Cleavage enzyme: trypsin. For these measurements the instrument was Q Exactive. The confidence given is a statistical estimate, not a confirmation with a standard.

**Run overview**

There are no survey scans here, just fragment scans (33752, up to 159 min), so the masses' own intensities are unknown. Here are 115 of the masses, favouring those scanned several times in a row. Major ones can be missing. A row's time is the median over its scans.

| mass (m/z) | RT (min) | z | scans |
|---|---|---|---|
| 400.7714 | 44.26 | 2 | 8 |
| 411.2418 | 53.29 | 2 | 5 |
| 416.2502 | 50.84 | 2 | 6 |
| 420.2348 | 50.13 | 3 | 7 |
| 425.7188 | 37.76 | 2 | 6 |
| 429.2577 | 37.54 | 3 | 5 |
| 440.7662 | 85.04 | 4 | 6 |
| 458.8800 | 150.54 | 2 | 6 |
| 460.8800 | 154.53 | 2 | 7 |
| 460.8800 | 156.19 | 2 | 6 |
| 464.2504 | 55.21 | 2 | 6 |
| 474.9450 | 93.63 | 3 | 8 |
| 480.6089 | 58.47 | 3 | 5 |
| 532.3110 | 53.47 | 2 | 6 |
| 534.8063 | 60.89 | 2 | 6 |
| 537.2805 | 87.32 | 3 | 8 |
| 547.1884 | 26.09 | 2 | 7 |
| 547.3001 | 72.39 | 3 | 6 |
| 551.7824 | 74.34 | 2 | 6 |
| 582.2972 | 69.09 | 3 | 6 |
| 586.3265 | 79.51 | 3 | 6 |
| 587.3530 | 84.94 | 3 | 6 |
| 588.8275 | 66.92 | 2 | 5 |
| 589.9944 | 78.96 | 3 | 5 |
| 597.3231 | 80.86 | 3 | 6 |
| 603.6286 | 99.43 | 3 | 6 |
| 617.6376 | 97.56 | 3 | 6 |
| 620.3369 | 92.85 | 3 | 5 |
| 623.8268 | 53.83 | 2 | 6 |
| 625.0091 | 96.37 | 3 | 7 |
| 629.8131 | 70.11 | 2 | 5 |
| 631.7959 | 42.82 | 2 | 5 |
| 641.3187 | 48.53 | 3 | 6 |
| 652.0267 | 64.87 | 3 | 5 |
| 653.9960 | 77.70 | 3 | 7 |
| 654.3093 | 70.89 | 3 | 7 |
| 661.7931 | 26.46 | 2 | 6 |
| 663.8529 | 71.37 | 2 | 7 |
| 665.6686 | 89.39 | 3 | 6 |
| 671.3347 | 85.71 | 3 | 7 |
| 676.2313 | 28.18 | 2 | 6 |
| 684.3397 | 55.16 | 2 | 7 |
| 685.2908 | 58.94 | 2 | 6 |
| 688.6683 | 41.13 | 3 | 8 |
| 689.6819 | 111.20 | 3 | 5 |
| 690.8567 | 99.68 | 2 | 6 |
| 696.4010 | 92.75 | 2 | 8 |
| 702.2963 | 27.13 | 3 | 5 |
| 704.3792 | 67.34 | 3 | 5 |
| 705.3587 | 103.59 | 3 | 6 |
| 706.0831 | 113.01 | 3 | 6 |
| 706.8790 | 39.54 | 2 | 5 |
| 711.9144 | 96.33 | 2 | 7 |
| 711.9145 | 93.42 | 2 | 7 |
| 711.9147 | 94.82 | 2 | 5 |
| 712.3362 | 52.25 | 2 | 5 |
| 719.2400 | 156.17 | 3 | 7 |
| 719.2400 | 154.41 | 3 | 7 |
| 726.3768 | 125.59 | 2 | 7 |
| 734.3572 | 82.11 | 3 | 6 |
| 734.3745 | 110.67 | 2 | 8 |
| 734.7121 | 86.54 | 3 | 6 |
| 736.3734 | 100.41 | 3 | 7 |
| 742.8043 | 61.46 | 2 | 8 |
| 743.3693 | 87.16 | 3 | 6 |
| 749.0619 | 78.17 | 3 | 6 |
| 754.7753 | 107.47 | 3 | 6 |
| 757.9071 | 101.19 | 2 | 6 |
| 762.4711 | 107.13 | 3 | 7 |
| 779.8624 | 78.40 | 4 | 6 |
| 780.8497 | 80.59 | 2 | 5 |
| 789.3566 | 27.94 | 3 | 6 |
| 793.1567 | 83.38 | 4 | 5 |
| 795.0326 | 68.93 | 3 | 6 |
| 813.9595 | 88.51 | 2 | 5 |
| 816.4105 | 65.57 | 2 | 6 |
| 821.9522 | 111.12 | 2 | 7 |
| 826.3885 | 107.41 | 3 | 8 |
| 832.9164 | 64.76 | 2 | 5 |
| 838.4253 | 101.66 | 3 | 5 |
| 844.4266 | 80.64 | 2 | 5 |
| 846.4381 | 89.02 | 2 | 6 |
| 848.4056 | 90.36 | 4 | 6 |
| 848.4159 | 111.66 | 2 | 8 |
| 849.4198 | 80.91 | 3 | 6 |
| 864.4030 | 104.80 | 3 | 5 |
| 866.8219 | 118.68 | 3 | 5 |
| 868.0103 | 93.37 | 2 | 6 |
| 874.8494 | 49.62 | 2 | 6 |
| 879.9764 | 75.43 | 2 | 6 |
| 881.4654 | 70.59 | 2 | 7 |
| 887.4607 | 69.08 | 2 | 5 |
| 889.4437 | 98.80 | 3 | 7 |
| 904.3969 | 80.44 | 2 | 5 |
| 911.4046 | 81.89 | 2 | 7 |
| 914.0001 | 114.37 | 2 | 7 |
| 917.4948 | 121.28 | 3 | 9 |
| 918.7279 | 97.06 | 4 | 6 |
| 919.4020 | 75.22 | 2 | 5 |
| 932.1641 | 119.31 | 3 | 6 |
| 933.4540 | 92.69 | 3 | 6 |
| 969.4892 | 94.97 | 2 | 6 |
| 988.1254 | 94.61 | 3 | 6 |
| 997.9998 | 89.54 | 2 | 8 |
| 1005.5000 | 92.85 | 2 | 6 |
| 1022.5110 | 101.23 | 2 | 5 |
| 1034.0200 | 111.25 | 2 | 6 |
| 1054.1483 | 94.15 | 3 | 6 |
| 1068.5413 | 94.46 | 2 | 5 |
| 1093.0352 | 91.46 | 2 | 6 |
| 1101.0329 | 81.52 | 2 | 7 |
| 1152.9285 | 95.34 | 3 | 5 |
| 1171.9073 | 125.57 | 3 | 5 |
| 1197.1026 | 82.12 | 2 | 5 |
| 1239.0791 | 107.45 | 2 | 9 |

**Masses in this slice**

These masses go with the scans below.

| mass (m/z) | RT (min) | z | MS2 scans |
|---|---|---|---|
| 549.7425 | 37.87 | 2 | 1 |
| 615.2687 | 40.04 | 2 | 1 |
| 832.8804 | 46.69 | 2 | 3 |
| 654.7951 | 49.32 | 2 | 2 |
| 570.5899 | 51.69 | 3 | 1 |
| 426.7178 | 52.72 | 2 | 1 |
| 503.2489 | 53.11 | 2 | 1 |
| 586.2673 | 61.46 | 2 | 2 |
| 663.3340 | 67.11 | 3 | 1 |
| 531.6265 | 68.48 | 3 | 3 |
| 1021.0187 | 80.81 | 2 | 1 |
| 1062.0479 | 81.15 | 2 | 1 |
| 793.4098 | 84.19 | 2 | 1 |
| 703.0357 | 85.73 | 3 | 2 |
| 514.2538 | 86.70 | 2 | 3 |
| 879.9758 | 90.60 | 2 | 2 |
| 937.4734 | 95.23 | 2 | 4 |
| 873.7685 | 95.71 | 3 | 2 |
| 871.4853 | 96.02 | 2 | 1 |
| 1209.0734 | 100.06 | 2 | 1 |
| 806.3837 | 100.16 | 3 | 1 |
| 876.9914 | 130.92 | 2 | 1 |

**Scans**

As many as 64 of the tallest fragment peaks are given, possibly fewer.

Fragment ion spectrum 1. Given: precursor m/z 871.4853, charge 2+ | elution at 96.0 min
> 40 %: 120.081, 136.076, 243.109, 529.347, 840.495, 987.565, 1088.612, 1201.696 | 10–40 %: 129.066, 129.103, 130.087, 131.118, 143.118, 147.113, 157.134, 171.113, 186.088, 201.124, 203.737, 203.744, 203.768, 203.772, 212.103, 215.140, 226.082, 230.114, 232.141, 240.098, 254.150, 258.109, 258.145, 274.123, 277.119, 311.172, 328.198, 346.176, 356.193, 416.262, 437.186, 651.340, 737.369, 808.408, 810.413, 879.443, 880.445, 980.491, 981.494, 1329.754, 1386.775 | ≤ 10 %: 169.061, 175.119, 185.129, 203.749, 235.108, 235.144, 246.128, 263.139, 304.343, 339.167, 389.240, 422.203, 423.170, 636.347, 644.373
Identified fragments:
  175.119 y1 +R
  232.141 y2 +G
  416.262 y4 +AI
  529.347 y5 +L
  644.373 y6 +D
  840.495 y8 +PV
  987.565 y9 +F
  1088.612 y10 +T
  1201.696 y11 +L
  1329.754 y12 +Q
  1386.775 y13 +G
  186.088 b2 +GQ
  243.109 b3 +G
  356.193 b4 +L
  328.198 y3-NH3
  169.061 b2-NH3
  226.082 b3-NH3
  339.167 b4-NH3
  636.347 b7-H2O
  143.118 internal GL-CO
  157.134 internal LA-CO
  171.113 internal GL
  185.129 internal LA
  215.140 internal LT
  346.176 internal TFP
  120.081 imm(F)
Assignment: GQGLGQLTFPVDLAIGR
Estimated probability: 0.99

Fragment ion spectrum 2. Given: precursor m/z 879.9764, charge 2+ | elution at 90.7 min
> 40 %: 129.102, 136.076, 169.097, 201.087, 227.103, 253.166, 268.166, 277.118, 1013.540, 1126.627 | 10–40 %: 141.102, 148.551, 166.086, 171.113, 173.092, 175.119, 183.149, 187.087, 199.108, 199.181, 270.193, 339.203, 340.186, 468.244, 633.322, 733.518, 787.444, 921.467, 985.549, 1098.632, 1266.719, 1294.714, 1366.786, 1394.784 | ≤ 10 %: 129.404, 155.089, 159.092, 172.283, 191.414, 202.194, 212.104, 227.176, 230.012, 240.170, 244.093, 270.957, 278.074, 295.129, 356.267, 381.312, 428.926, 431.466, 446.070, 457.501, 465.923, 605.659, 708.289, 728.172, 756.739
Identified fragments: no assignments
Assignment: no peptide assigned

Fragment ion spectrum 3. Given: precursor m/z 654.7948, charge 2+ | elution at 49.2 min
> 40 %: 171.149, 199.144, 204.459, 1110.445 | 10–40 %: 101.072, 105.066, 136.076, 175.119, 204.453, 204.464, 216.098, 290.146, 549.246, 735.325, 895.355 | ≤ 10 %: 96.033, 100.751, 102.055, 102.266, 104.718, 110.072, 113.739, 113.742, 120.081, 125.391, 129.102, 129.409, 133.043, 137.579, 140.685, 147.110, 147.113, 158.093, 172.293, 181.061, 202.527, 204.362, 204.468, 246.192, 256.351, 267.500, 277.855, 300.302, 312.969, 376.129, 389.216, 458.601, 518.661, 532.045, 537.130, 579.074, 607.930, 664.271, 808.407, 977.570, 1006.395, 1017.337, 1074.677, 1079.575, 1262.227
Identified fragments:
  175.119 y1 +R
  290.146 y2 +D
  389.216 y3 +V
  549.246 y4 +C(cam)
  735.325 y5 +W
  895.355 y6 +C(cam)
  1110.445 y8 +SQ
  199.144 b2 +VV
  158.093 y1-NH3
  1006.395 y7-NH3
  171.149 a2
  216.098 internal SQ
  376.129 internal SQC(cam)
  101.072 imm(Q)
  133.043 imm(C(cam))
Assignment: VVSQC(cam)WC(cam)VDR
Estimated probability: 0.99

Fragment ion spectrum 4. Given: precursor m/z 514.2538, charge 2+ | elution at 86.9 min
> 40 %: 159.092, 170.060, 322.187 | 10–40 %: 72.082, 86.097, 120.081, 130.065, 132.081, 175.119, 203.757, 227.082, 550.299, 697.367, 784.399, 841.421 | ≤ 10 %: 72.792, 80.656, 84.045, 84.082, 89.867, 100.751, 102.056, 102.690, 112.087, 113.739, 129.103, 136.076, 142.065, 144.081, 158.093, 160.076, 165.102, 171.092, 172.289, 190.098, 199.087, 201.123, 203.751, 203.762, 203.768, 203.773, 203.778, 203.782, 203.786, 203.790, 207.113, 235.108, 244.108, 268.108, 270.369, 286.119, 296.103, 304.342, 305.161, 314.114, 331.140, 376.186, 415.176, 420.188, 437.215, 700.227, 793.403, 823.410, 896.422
Identified fragments:
  175.119 y1 +R
  322.187 y2 +F
  437.215 y3 +D
  550.299 y4 +L
  697.367 y5 +F
  784.399 y6 +S
  841.421 y7 +G
  244.108 b2 +WG
  331.140 b3 +S
  158.093 y1-NH3
  305.161 y2-NH3
  420.188 y3-NH3
  823.410 y7-H2O
  207.113 internal SF-CO
  235.108 internal SF
  376.186 internal FLD
  86.097 imm(L/I)
  112.087 imm(R-NH3)
  120.081 imm(F)
  159.092 imm(W)
Assignment: WGSFLDFR
Estimated probability: 0.99

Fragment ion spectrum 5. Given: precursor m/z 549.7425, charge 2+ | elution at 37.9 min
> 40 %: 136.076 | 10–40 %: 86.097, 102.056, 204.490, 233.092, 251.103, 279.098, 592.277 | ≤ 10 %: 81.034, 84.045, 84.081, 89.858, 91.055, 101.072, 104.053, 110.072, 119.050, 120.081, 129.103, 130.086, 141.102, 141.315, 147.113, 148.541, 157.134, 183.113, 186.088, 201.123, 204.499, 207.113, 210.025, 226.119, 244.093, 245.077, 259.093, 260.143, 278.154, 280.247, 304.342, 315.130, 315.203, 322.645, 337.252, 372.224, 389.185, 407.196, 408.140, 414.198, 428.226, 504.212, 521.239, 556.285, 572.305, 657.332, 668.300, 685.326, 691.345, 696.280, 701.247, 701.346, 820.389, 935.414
Identified fragments:
  147.113 y1 +K
  278.154 y2 +M
  407.196 y3 +E
  521.239 y4 +N
  592.277 y5 +A
  691.345 y6 +V
  820.389 y7 +E
  935.414 y8 +D
  279.098 b2 +YD
  408.140 b3 +E
  129.103 y1-H2O
  130.086 y1-NH3
  260.143 y2-H2O
  389.185 y3-H2O
  504.212 y4-NH3
  251.103 a2
  186.088 internal AN
  244.093 internal NE
  245.077 internal DE
  315.130 internal ANE
  414.198 internal EVAN
  84.045 imm(E-H2O)
  84.081 imm(K-NH3)
  102.056 imm(E)
  104.053 imm(M)
  136.076 imm(Y)
Assignment: YDEVANEMK
Estimated probability: 0.99

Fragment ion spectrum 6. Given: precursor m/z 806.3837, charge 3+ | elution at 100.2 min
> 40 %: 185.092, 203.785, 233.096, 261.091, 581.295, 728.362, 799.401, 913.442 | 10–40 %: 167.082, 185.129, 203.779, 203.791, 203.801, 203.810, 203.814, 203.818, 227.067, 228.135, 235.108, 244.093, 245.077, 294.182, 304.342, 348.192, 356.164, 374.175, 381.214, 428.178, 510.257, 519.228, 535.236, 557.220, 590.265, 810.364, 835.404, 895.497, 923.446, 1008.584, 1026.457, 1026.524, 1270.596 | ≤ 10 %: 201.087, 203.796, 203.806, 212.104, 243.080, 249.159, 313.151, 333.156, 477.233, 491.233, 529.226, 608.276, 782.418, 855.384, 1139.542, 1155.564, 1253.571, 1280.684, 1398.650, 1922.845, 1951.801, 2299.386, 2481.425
Identified fragments:
  294.182 y2 +FK
  381.214 y3 +S
  510.257 y4 +Q(deam)
  581.295 y5 +A
  728.362 y6 +F
  799.401 y7 +A
  913.442 y8 +N
  1026.524 y9 +I
  1155.564 y10 +E
  1270.596 y11 +D
  1398.650 y12 +Q
  261.091 b2 +EM
  374.175 b3 +L
  608.276 b5 +YA
  835.404 b7 +LN
  1253.571 y11-NH3
  243.080 b2-H2O
  356.164 b3-H2O
  519.228 b4-H2O
  590.265 b5-H2O
  233.096 a2
  167.082 internal PS-H2O
  185.092 internal PS
  185.129 internal AL
  201.087 internal AQ(deam)
  212.104 internal NP
  227.067 internal DE-H2O
  228.135 internal LN
  235.108 internal YA
  244.093 internal QD
  245.077 internal DE
  313.151 internal PSQ
  333.156 internal NAF
  348.192 internal LYA
  428.178 internal PSQD
  557.220 internal PSQDE
Assignment: EMLYALNPSQDEINAFAQ(deam)SFK
Estimated probability: 0.99

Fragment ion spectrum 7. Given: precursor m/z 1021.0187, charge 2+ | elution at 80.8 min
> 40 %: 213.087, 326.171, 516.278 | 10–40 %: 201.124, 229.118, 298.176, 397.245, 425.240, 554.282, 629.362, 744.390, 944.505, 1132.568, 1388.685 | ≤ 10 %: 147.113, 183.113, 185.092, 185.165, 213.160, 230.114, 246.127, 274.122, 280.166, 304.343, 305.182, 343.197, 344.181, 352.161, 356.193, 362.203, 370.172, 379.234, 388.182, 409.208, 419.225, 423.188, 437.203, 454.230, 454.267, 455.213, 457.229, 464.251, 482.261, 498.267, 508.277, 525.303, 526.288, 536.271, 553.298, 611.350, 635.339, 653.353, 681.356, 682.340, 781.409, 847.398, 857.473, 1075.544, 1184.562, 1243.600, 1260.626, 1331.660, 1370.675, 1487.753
Identified fragments:
  147.113 y1 +K
  305.182 y3 +GT
  362.203 y4 +G
  419.225 y5 +G
  516.278 y6 +P
  629.362 y7 +L
  744.390 y8 +D
  857.473 y9 +I
  944.505 y10 +S
  1075.544 y11 +M
  1132.568 y12 +G
  1260.626 y13 +Q
  1331.660 y14 +A
  1388.685 y15 +G
  1487.753 y16 +V
  229.118 b2 +EV
  326.171 b3 +P
  455.213 b4 +E
  554.282 b5 +V
  653.353 b6 +V
  781.409 b8 +GA
  1184.562 b12
  498.267 y6-H2O
  611.350 y7-H2O
  1243.600 y13-NH3
  1370.675 y15-H2O
  437.203 b4-H2O
  536.271 b5-H2O
  635.339 b6-H2O
  201.124 a2
  298.176 a3
  526.288 a5
  356.193 internal VGAQ
  370.172 internal PGGGT
  425.240 internal VPEV
  482.261 internal PEVVG
  553.298 internal PEVVGA
Assignment: EVPEVVGAQGMSIDLPGGGTK
Estimated probability: 0.75

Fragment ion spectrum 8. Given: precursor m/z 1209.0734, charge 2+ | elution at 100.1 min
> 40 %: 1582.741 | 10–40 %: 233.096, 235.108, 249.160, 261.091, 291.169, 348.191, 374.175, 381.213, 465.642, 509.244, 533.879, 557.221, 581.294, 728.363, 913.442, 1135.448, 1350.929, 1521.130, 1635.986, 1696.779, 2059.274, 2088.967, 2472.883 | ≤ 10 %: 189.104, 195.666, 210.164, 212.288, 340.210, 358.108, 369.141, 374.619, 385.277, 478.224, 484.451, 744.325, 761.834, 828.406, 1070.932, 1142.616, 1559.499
The same neutral mass as scan 6, at another charge and at about the same time. Recurring here: that scan's b2, b3, y3, y5, y6 and y8.
Identified fragments:
  381.213 y3 +SFK
  581.294 y5 +AQ(deam)
  728.363 y6 +F
  913.442 y8 +NA
  1582.741 y14
  1696.779 y15 +N
  261.091 b2 +EM
  374.175 b3 +L
  233.096 a2
  235.108 internal YA
  348.191 internal LYA
  557.221 internal PSQDE
Assignment: EMLYALNPSQDEINAFAQ(deam)SFK
Estimated probability: 0.85

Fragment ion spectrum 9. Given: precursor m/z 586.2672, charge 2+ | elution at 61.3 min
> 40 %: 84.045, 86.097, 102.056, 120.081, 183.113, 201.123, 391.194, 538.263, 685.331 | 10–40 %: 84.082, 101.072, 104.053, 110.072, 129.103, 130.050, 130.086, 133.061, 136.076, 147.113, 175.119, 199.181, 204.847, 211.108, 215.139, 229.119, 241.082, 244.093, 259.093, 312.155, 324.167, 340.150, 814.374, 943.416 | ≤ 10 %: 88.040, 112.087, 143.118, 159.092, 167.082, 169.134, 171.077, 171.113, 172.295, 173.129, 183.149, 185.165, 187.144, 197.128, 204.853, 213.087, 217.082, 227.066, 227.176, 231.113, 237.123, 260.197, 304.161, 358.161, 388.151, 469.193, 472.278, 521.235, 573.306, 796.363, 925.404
Identified fragments:
  175.119 y1 +R
  304.161 y2 +E
  391.194 y3 +S
  538.263 y4 +F
  685.331 y5 +F
  814.374 y6 +E
  943.416 y7 +E
  229.119 b2 +EV
  358.161 b3 +E
  521.235 y4-NH3
  796.363 y6-H2O
  925.404 y7-H2O
  211.108 b2-H2O
  340.150 b3-H2O
  469.193 b4-H2O
  102.056 a1
  201.123 a2
  217.082 internal SE
  241.082 internal EE-H2O
  259.093 internal EE
  84.045 imm(E-H2O)
  112.087 imm(R-NH3)
  120.081 imm(F)
Assignment: EVEEFFSER
Estimated probability: 0.99

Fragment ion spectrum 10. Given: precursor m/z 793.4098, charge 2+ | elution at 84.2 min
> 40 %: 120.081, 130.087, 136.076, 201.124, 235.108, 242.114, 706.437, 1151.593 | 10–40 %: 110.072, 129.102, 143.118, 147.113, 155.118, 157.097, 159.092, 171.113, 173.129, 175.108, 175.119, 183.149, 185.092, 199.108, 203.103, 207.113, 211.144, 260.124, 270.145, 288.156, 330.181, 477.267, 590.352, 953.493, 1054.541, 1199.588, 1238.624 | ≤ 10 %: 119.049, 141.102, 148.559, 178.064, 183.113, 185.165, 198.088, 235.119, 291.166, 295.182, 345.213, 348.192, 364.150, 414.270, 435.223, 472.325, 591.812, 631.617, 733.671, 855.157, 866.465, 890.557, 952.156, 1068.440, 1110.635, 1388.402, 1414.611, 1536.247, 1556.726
Identified fragments:
  147.113 y1 +K
  291.166 y3 +GS
  477.267 y5 +SV
  590.352 y6 +L
  866.465 y8 +FE
  953.493 y9 +S
  1054.541 y10 +T
  1151.593 y11 +P
  1238.624 y12 +S
  235.108 b2 +FS
  348.192 b3 +I
  435.223 b4 +S
  129.102 y1-H2O
  130.087 y1-NH3
  330.181 b3-H2O
  207.113 a2
  270.145 internal SIS-H2O
  288.156 internal SIS
  364.150 internal SFE
  120.081 imm(F)
Assignment: FSISPTSFELSVGSK
Estimated probability: 0.99

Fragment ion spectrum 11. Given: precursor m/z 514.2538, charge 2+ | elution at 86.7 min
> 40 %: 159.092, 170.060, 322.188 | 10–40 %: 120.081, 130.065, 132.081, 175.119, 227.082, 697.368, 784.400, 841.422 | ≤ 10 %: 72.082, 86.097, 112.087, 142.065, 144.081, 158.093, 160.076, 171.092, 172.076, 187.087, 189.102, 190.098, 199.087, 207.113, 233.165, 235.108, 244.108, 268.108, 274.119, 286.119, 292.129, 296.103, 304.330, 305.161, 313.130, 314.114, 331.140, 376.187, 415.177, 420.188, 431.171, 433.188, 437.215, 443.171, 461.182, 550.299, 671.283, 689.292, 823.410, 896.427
The same precursor as scan 4 and at about the same time. Shared peaks include that scan's b3, y1, y2, y3, y4, y5, y6 and y7.
Identified fragments:
  175.119 y1 +R
  322.188 y2 +F
  437.215 y3 +D
  550.299 y4 +L
  697.368 y5 +F
  784.400 y6 +S
  841.422 y7 +G
  244.108 b2 +WG
  331.140 b3 +S
  158.093 y1-NH3
  305.161 y2-NH3
  420.188 y3-NH3
  823.410 y7-H2O
  313.130 b3-H2O
  207.113 internal SF-CO
  235.108 internal SF
  274.119 internal GSF-H2O
  292.129 internal GSF
  376.187 internal FLD
  86.097 imm(L/I)
  112.087 imm(R-NH3)
  120.081 imm(F)
  159.092 imm(W)
Assignment: WGSFLDFR
Estimated probability: 0.99

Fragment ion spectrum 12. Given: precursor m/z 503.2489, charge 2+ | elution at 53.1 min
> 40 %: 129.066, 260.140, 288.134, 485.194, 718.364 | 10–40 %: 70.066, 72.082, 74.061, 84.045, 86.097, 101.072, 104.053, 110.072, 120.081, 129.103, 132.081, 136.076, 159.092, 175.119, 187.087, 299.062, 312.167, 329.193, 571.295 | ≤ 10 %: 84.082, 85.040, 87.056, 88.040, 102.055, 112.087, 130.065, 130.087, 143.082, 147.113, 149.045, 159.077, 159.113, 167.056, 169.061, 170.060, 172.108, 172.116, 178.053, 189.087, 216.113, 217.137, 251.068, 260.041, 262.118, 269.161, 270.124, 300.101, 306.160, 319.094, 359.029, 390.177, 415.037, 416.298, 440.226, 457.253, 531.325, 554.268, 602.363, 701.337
Identified fragments:
  175.119 y1 +R
  329.193 y3 +PG
  457.253 y4 +Q
  571.295 y5 +N
  718.364 y6 +F
  288.134 b2 +TW
  312.167 y3-NH3
  440.226 y4-NH3
  554.268 y5-NH3
  701.337 y6-NH3
  270.124 b2-H2O
  74.061 a1
  260.140 a2
  262.118 internal FN
  390.177 internal FNQ
  70.066 imm(P)
  84.045 imm(Q-NH3)
  87.056 imm(N)
  101.072 imm(Q)
  112.087 imm(R-NH3)
  120.081 imm(F)
  159.092 imm(W)
Assignment: TWFNQPGR
Estimated probability: 0.99

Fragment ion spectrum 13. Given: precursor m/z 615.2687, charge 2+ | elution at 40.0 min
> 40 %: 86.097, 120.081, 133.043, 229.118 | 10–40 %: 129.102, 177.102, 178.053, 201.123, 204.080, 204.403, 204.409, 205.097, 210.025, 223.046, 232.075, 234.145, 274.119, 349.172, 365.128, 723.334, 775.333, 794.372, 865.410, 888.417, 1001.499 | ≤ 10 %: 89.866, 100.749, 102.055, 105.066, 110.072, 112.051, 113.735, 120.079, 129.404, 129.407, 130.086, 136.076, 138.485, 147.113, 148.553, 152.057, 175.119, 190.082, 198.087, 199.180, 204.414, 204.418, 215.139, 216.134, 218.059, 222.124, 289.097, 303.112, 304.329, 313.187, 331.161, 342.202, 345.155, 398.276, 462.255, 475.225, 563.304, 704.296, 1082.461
Identified fragments:
  147.113 y1 +K
  234.145 y2 +S
  349.172 y3 +D
  462.255 y4 +I
  563.304 y5 +T
  723.334 y6 +C(cam)
  794.372 y7 +A
  865.410 y8 +A
  1082.461 y10 +GC(cam)
  205.097 b2 +FG
  365.128 b3 +C(cam)
  129.102 y1-H2O
  130.086 y1-NH3
  216.134 y2-H2O
  331.161 y3-H2O
  177.102 a2
  289.097 internal GC(cam)A
  303.112 internal C(cam)AA
  86.097 imm(L/I)
  120.081 imm(F)
  133.043 imm(C(cam))
Assignment: FGC(cam)AAC(cam)TIDSK
Estimated probability: 0.99

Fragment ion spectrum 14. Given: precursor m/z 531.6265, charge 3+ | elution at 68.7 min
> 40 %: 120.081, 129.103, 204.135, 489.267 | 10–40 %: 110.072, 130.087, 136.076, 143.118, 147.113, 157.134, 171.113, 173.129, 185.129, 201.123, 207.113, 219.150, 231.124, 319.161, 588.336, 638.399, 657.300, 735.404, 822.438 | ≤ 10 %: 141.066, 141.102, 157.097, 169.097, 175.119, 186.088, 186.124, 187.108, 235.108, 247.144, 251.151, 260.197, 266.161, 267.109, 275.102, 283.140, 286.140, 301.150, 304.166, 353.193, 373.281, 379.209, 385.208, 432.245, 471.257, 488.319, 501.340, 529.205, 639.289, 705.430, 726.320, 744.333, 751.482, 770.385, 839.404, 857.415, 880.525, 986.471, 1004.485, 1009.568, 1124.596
Identified fragments:
  147.113 y1 +K
  260.197 y2 +L
  373.281 y3 +L
  501.340 y4 +Q
  638.399 y5 +H
  751.482 y6 +L
  880.525 y7 +E
  1009.568 y8 +E
  1124.596 y9 +D
  185.129 b2 +LA
  129.103 y1-H2O
  130.087 y1-NH3
  157.134 a2
  379.209 internal LHQ
  110.072 imm(H)
Assignment: LAVANDEELHQLLK
Estimated probability: 0.99

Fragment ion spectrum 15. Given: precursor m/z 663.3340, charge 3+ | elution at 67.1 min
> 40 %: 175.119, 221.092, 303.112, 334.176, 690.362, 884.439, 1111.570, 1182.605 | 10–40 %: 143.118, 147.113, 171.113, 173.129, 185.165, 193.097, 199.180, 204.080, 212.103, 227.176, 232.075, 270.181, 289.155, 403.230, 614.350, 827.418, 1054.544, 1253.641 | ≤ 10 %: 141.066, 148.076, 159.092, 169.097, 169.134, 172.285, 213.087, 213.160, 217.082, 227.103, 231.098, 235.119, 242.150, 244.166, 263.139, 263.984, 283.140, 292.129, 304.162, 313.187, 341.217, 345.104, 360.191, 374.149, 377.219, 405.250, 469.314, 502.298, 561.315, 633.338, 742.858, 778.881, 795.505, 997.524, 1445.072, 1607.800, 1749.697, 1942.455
Identified fragments:
  175.119 y1 +R
  304.162 y2 +E
  403.230 y3 +V
  502.298 y4 +V
  633.338 y5 +M
  690.362 y6 +G
  827.418 y7 +H
  884.439 y8 +G
  997.524 y9 +L
  1054.544 y10 +G
  1111.570 y11 +G
  1182.605 y12 +A
  1253.641 y13 +A
  742.858 y15^2+ +AC(cam)
  221.092 b2 +YG
  334.176 b3 +L
  193.097 a2
  143.118 internal GL-CO
  171.113 internal GL
  185.165 internal LV-CO
  204.080 internal AC(cam)-CO
  213.160 internal LV
  232.075 internal AC(cam)
  242.150 internal VAA
  270.181 internal GLV
  303.112 internal AAC(cam)
  341.217 internal GLVA
  374.149 internal AAC(cam)A
Assignment: YGLVAAC(cam)AAGGLGHGMVVER
Estimated probability: 0.99

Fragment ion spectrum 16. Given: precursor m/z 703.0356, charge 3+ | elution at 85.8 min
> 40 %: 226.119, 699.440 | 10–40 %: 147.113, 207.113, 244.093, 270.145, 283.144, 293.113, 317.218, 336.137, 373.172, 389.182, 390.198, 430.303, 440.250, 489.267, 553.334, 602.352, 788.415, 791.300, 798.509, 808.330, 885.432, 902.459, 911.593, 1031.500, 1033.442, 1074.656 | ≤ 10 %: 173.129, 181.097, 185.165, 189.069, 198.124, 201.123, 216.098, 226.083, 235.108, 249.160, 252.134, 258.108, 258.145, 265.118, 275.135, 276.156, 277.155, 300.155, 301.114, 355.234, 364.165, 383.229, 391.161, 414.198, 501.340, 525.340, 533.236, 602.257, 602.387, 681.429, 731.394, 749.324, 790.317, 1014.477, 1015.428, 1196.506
Identified fragments:
  147.113 y1 +K
  317.218 y3 +GI
  430.303 y4 +I
  501.340 y5 +A
  602.387 y6 +T
  699.440 y7 +P
  798.509 y8 +V
  911.593 y9 +I
  1074.656 y10 +Y
  189.069 b2 +MG
  336.137 b3 +F
  808.330 b8
  1033.442 b10 +PQ
  1196.506 b11 +Y
  681.429 y7-H2O
  790.317 b8-H2O
  791.300 b8-NH3
  1015.428 b10-H2O
  252.134 internal PTA-H2O
  270.145 internal PTA
  355.234 internal AIGI
  383.229 internal PTAI
  389.182 internal PQY
  440.250 internal PTAIG
  553.334 internal PTAIGI
Assignment: MGFAGNTEPQYIVPTAIGIK
Estimated probability: 0.99
Likely co-fragmented peptide: AADQFFSFYENGELVNEK (3+), giving b3 258.108, y2 276.156, y3 390.198, y4 489.267, b5 533.236, y5 602.352, y6 731.394, y7 788.415, y8 902.459, y9 1031.500

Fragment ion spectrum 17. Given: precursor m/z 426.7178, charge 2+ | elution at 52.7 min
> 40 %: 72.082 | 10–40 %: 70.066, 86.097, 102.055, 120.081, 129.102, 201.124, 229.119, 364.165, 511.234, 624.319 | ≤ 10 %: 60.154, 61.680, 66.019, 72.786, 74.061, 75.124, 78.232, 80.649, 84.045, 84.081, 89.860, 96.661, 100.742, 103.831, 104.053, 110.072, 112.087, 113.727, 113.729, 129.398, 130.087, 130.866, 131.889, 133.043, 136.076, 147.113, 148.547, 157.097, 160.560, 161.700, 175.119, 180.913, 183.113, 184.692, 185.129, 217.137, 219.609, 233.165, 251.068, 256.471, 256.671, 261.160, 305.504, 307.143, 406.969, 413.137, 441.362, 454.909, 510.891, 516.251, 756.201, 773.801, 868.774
Identified fragments:
  147.113 y1 +K
  307.143 y2 +C(cam)
  364.165 y3 +G
  511.234 y4 +F
  624.319 y5 +L
  229.119 b2 +VE
  129.102 y1-H2O
  130.087 y1-NH3
  201.124 a2
  233.165 internal LF-CO
  261.160 internal LF
  72.082 imm(V)
  84.045 imm(E-H2O)
  84.081 imm(K-NH3)
  86.097 imm(L/I)
  102.055 imm(E)
  120.081 imm(F)
  133.043 imm(C(cam))
Assignment: VELFGC(cam)K
Estimated probability: 0.85

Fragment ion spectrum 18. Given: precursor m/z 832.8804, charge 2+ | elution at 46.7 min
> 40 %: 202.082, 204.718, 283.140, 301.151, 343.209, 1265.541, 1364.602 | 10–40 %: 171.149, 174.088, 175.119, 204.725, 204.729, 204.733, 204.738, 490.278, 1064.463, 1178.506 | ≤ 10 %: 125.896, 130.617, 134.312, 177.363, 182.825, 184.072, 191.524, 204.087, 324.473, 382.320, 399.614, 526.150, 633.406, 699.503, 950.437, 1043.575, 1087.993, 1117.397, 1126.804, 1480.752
Identified fragments:
  175.119 y1 +R
  343.209 y3 +PA
  490.278 y4 +F
  1064.463 y9
  1178.506 y10 +N
  1265.541 y11 +S
  1364.602 y12 +V
  202.082 b2 +NS
  301.151 b3 +V
  184.072 b2-H2O
  283.140 b3-H2O
  174.088 a2
Assignment: NSVVSNDDNTEFPAR
Estimated probability: 0.99

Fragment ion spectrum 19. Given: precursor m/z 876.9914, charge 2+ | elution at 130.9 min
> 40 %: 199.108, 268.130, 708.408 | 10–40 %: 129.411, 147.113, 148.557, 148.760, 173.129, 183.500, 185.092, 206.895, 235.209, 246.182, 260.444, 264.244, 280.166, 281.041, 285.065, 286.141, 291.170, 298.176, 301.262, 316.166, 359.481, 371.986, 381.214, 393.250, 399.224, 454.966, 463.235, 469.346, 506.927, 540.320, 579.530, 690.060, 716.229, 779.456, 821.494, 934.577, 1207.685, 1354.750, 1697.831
Identified fragments:
  147.113 y1 +K
  246.182 y2 +V
  393.250 y3 +F
  540.320 y4 +F
  708.408 y6 +PA
  821.494 y7 +L
  934.577 y8 +I
  1207.685 y10 +SW
  1354.750 y11 +F
  199.108 b2 +TP
  286.141 b3 +S
  399.224 b4 +I
  268.130 b3-H2O
  381.214 b4-H2O
  185.092 internal PS
  280.166 internal PSI-H2O
  298.176 internal PSI
  316.166 internal PAF
  463.235 internal PAFF
Assignment: TPSIFSWILPAFFVK
Estimated probability: 0.99

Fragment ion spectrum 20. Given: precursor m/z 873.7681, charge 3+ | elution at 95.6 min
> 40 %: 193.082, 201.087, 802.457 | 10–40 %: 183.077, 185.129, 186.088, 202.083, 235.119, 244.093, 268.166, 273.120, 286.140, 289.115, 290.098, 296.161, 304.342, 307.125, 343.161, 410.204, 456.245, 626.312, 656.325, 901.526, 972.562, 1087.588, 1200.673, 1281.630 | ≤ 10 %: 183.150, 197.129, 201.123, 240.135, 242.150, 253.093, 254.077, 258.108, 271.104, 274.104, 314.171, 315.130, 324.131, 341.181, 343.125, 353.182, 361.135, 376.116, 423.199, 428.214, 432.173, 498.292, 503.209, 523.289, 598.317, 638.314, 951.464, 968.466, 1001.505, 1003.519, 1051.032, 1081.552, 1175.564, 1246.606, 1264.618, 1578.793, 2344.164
Identified fragments:
  193.082 y2 +SS
  307.125 y3 +N
  201.087 b2 +EA
  314.171 b3 +I
  428.214 b5 +GG
  656.325 b7 +ID
  1003.519 b10 +PHL
  1281.630 b12 +MF
  1578.793 b15 +PSI
  951.464 b18^2+ +HDA
  289.115 y3-H2O
  290.098 y3-NH3
  361.135 y4-NH3
  432.173 y5-NH3
  503.209 y6-NH3
  183.077 b2-H2O
  296.161 b3-H2O
  353.182 b4-H2O
  410.204 b5-H2O
  523.289 b6-H2O
  638.314 b7-H2O
  185.129 internal AI
  186.088 internal AN
  201.123 internal SI
  202.083 internal NS
  235.119 internal PH
  242.150 internal AIG
  253.093 internal HD
  273.120 internal ANS
  324.131 internal HDA
  343.161 internal GGID
  423.199 internal HDAV
  626.312 internal PHLMF
Assignment: EAIGGIDPHLMFPSIHDAVVAAANSS
Estimated probability: 0.90
Likely co-fragmented peptide: AVDMELDAVPFLGNVR (2+), giving b3 286.140, y7 802.457, y8 901.526, y9 972.562, y10 1087.588, y11 1200.673

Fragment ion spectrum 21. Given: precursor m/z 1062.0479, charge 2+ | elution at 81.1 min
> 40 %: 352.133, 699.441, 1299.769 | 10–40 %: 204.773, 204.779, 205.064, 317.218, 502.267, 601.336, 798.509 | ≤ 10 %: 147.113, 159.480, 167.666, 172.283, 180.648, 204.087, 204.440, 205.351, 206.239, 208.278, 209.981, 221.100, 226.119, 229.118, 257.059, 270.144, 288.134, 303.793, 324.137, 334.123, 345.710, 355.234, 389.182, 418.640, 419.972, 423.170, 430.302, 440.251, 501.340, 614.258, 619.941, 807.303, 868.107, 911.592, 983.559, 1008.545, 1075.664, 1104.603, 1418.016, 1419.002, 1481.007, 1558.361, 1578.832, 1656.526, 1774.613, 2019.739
Against scan 16, the neutral mass is about 16.00 Da heavier. The peaks in common include that scan's y1, y3, y4, y5, y7, y8 and y9. Moved by the same mass: scan 16's b2 to 205.064, b3 to 352.133.
Identified fragments:
  147.113 y1 +K
  317.218 y3 +GI
  430.302 y4 +I
  501.340 y5 +A
  699.441 y7 +PT
  798.509 y8 +V
  911.592 y9 +I
  1299.769 y12 +PQY
  205.064 b2 +M(ox)G
  352.133 b3 +F
  423.170 b4 +A
  288.134 b3-CH4SO
  334.123 b3-H2O
  807.303 b8-NH3
  324.137 a3
  226.119 internal PQ
  270.144 internal PTA
  355.234 internal AIGI
  389.182 internal PQY
  440.251 internal PTAIG
  502.267 internal PQYI
  601.336 internal PQYIV
Assignment: M(ox)GFAGNTEPQYIVPTAIGIK
Estimated probability: 0.99

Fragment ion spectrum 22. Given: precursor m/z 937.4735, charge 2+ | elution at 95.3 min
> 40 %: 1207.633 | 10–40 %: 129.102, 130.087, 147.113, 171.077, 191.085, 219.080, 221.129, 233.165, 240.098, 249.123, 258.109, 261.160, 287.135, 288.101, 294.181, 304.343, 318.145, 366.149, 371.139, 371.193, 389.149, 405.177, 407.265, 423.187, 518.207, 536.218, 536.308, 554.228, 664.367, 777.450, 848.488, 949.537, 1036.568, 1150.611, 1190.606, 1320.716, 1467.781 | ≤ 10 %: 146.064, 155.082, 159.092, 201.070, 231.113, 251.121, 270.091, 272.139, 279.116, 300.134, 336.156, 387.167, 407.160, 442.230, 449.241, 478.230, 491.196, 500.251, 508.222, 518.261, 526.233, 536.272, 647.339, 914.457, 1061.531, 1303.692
Identified fragments: no assignments
Assignment: unassigned

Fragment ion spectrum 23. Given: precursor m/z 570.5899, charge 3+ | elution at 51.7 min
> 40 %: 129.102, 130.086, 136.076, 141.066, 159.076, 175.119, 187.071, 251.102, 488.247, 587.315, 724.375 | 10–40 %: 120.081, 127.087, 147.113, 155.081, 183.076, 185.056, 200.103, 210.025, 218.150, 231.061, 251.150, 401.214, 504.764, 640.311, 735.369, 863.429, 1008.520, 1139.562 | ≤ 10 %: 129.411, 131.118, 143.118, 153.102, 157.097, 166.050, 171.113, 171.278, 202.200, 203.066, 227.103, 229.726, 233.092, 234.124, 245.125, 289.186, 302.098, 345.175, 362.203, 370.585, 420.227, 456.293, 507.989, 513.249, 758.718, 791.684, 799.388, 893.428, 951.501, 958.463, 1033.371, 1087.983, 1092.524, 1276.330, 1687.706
Identified fragments:
  175.119 y1 +R
  401.214 y3 +PE
  488.247 y4 +S
  587.315 y5 +V
  724.375 y6 +H
  951.501 y8 +NI
  1008.520 y9 +G
  504.764 y9^2+
  1139.562 y10 +M
  187.071 b2 +AD
  302.098 b3 +D
  159.076 a2
  513.249 internal PMGNI
Assignment: ADDDGPMGNIHVSPER
Estimated probability: 0.99

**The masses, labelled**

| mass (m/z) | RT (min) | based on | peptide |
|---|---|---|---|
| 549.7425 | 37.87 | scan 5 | YDEVANEMK |
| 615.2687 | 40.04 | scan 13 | FGC(cam)AAC(cam)TIDSK |
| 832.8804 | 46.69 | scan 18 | NSVVSNDDNTEFPAR |
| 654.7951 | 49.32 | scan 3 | VVSQC(cam)WC(cam)VDR |
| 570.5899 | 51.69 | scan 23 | ADDDGPMGNIHVSPER |
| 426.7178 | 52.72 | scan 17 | VELFGC(cam)K |
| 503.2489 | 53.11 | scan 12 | TWFNQPGR |
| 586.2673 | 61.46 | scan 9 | EVEEFFSER |
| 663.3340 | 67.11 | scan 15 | YGLVAAC(cam)AAGGLGHGMVVER |
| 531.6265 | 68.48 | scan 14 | LAVANDEELHQLLK |
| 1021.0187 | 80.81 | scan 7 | EVPEVVGAQGMSIDLPGGGTK (uncertain) |
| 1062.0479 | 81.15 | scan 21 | M(ox)GFAGNTEPQYIVPTAIGIK |
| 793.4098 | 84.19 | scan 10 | FSISPTSFELSVGSK |
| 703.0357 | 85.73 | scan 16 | MGFAGNTEPQYIVPTAIGIK |
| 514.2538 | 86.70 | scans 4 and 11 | WGSFLDFR |
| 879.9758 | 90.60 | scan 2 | unassigned |
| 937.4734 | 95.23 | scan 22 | unassigned |
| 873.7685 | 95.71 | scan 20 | EAIGGIDPHLMFPSIHDAVVAAANSS |
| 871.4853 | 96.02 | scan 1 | GQGLGQLTFPVDLAIGR |
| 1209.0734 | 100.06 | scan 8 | EMLYALNPSQDEINAFAQ(deam)SFK |
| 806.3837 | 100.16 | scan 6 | EMLYALNPSQDEINAFAQ(deam)SFK |
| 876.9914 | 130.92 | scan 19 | TPSIFSWILPAFFVK |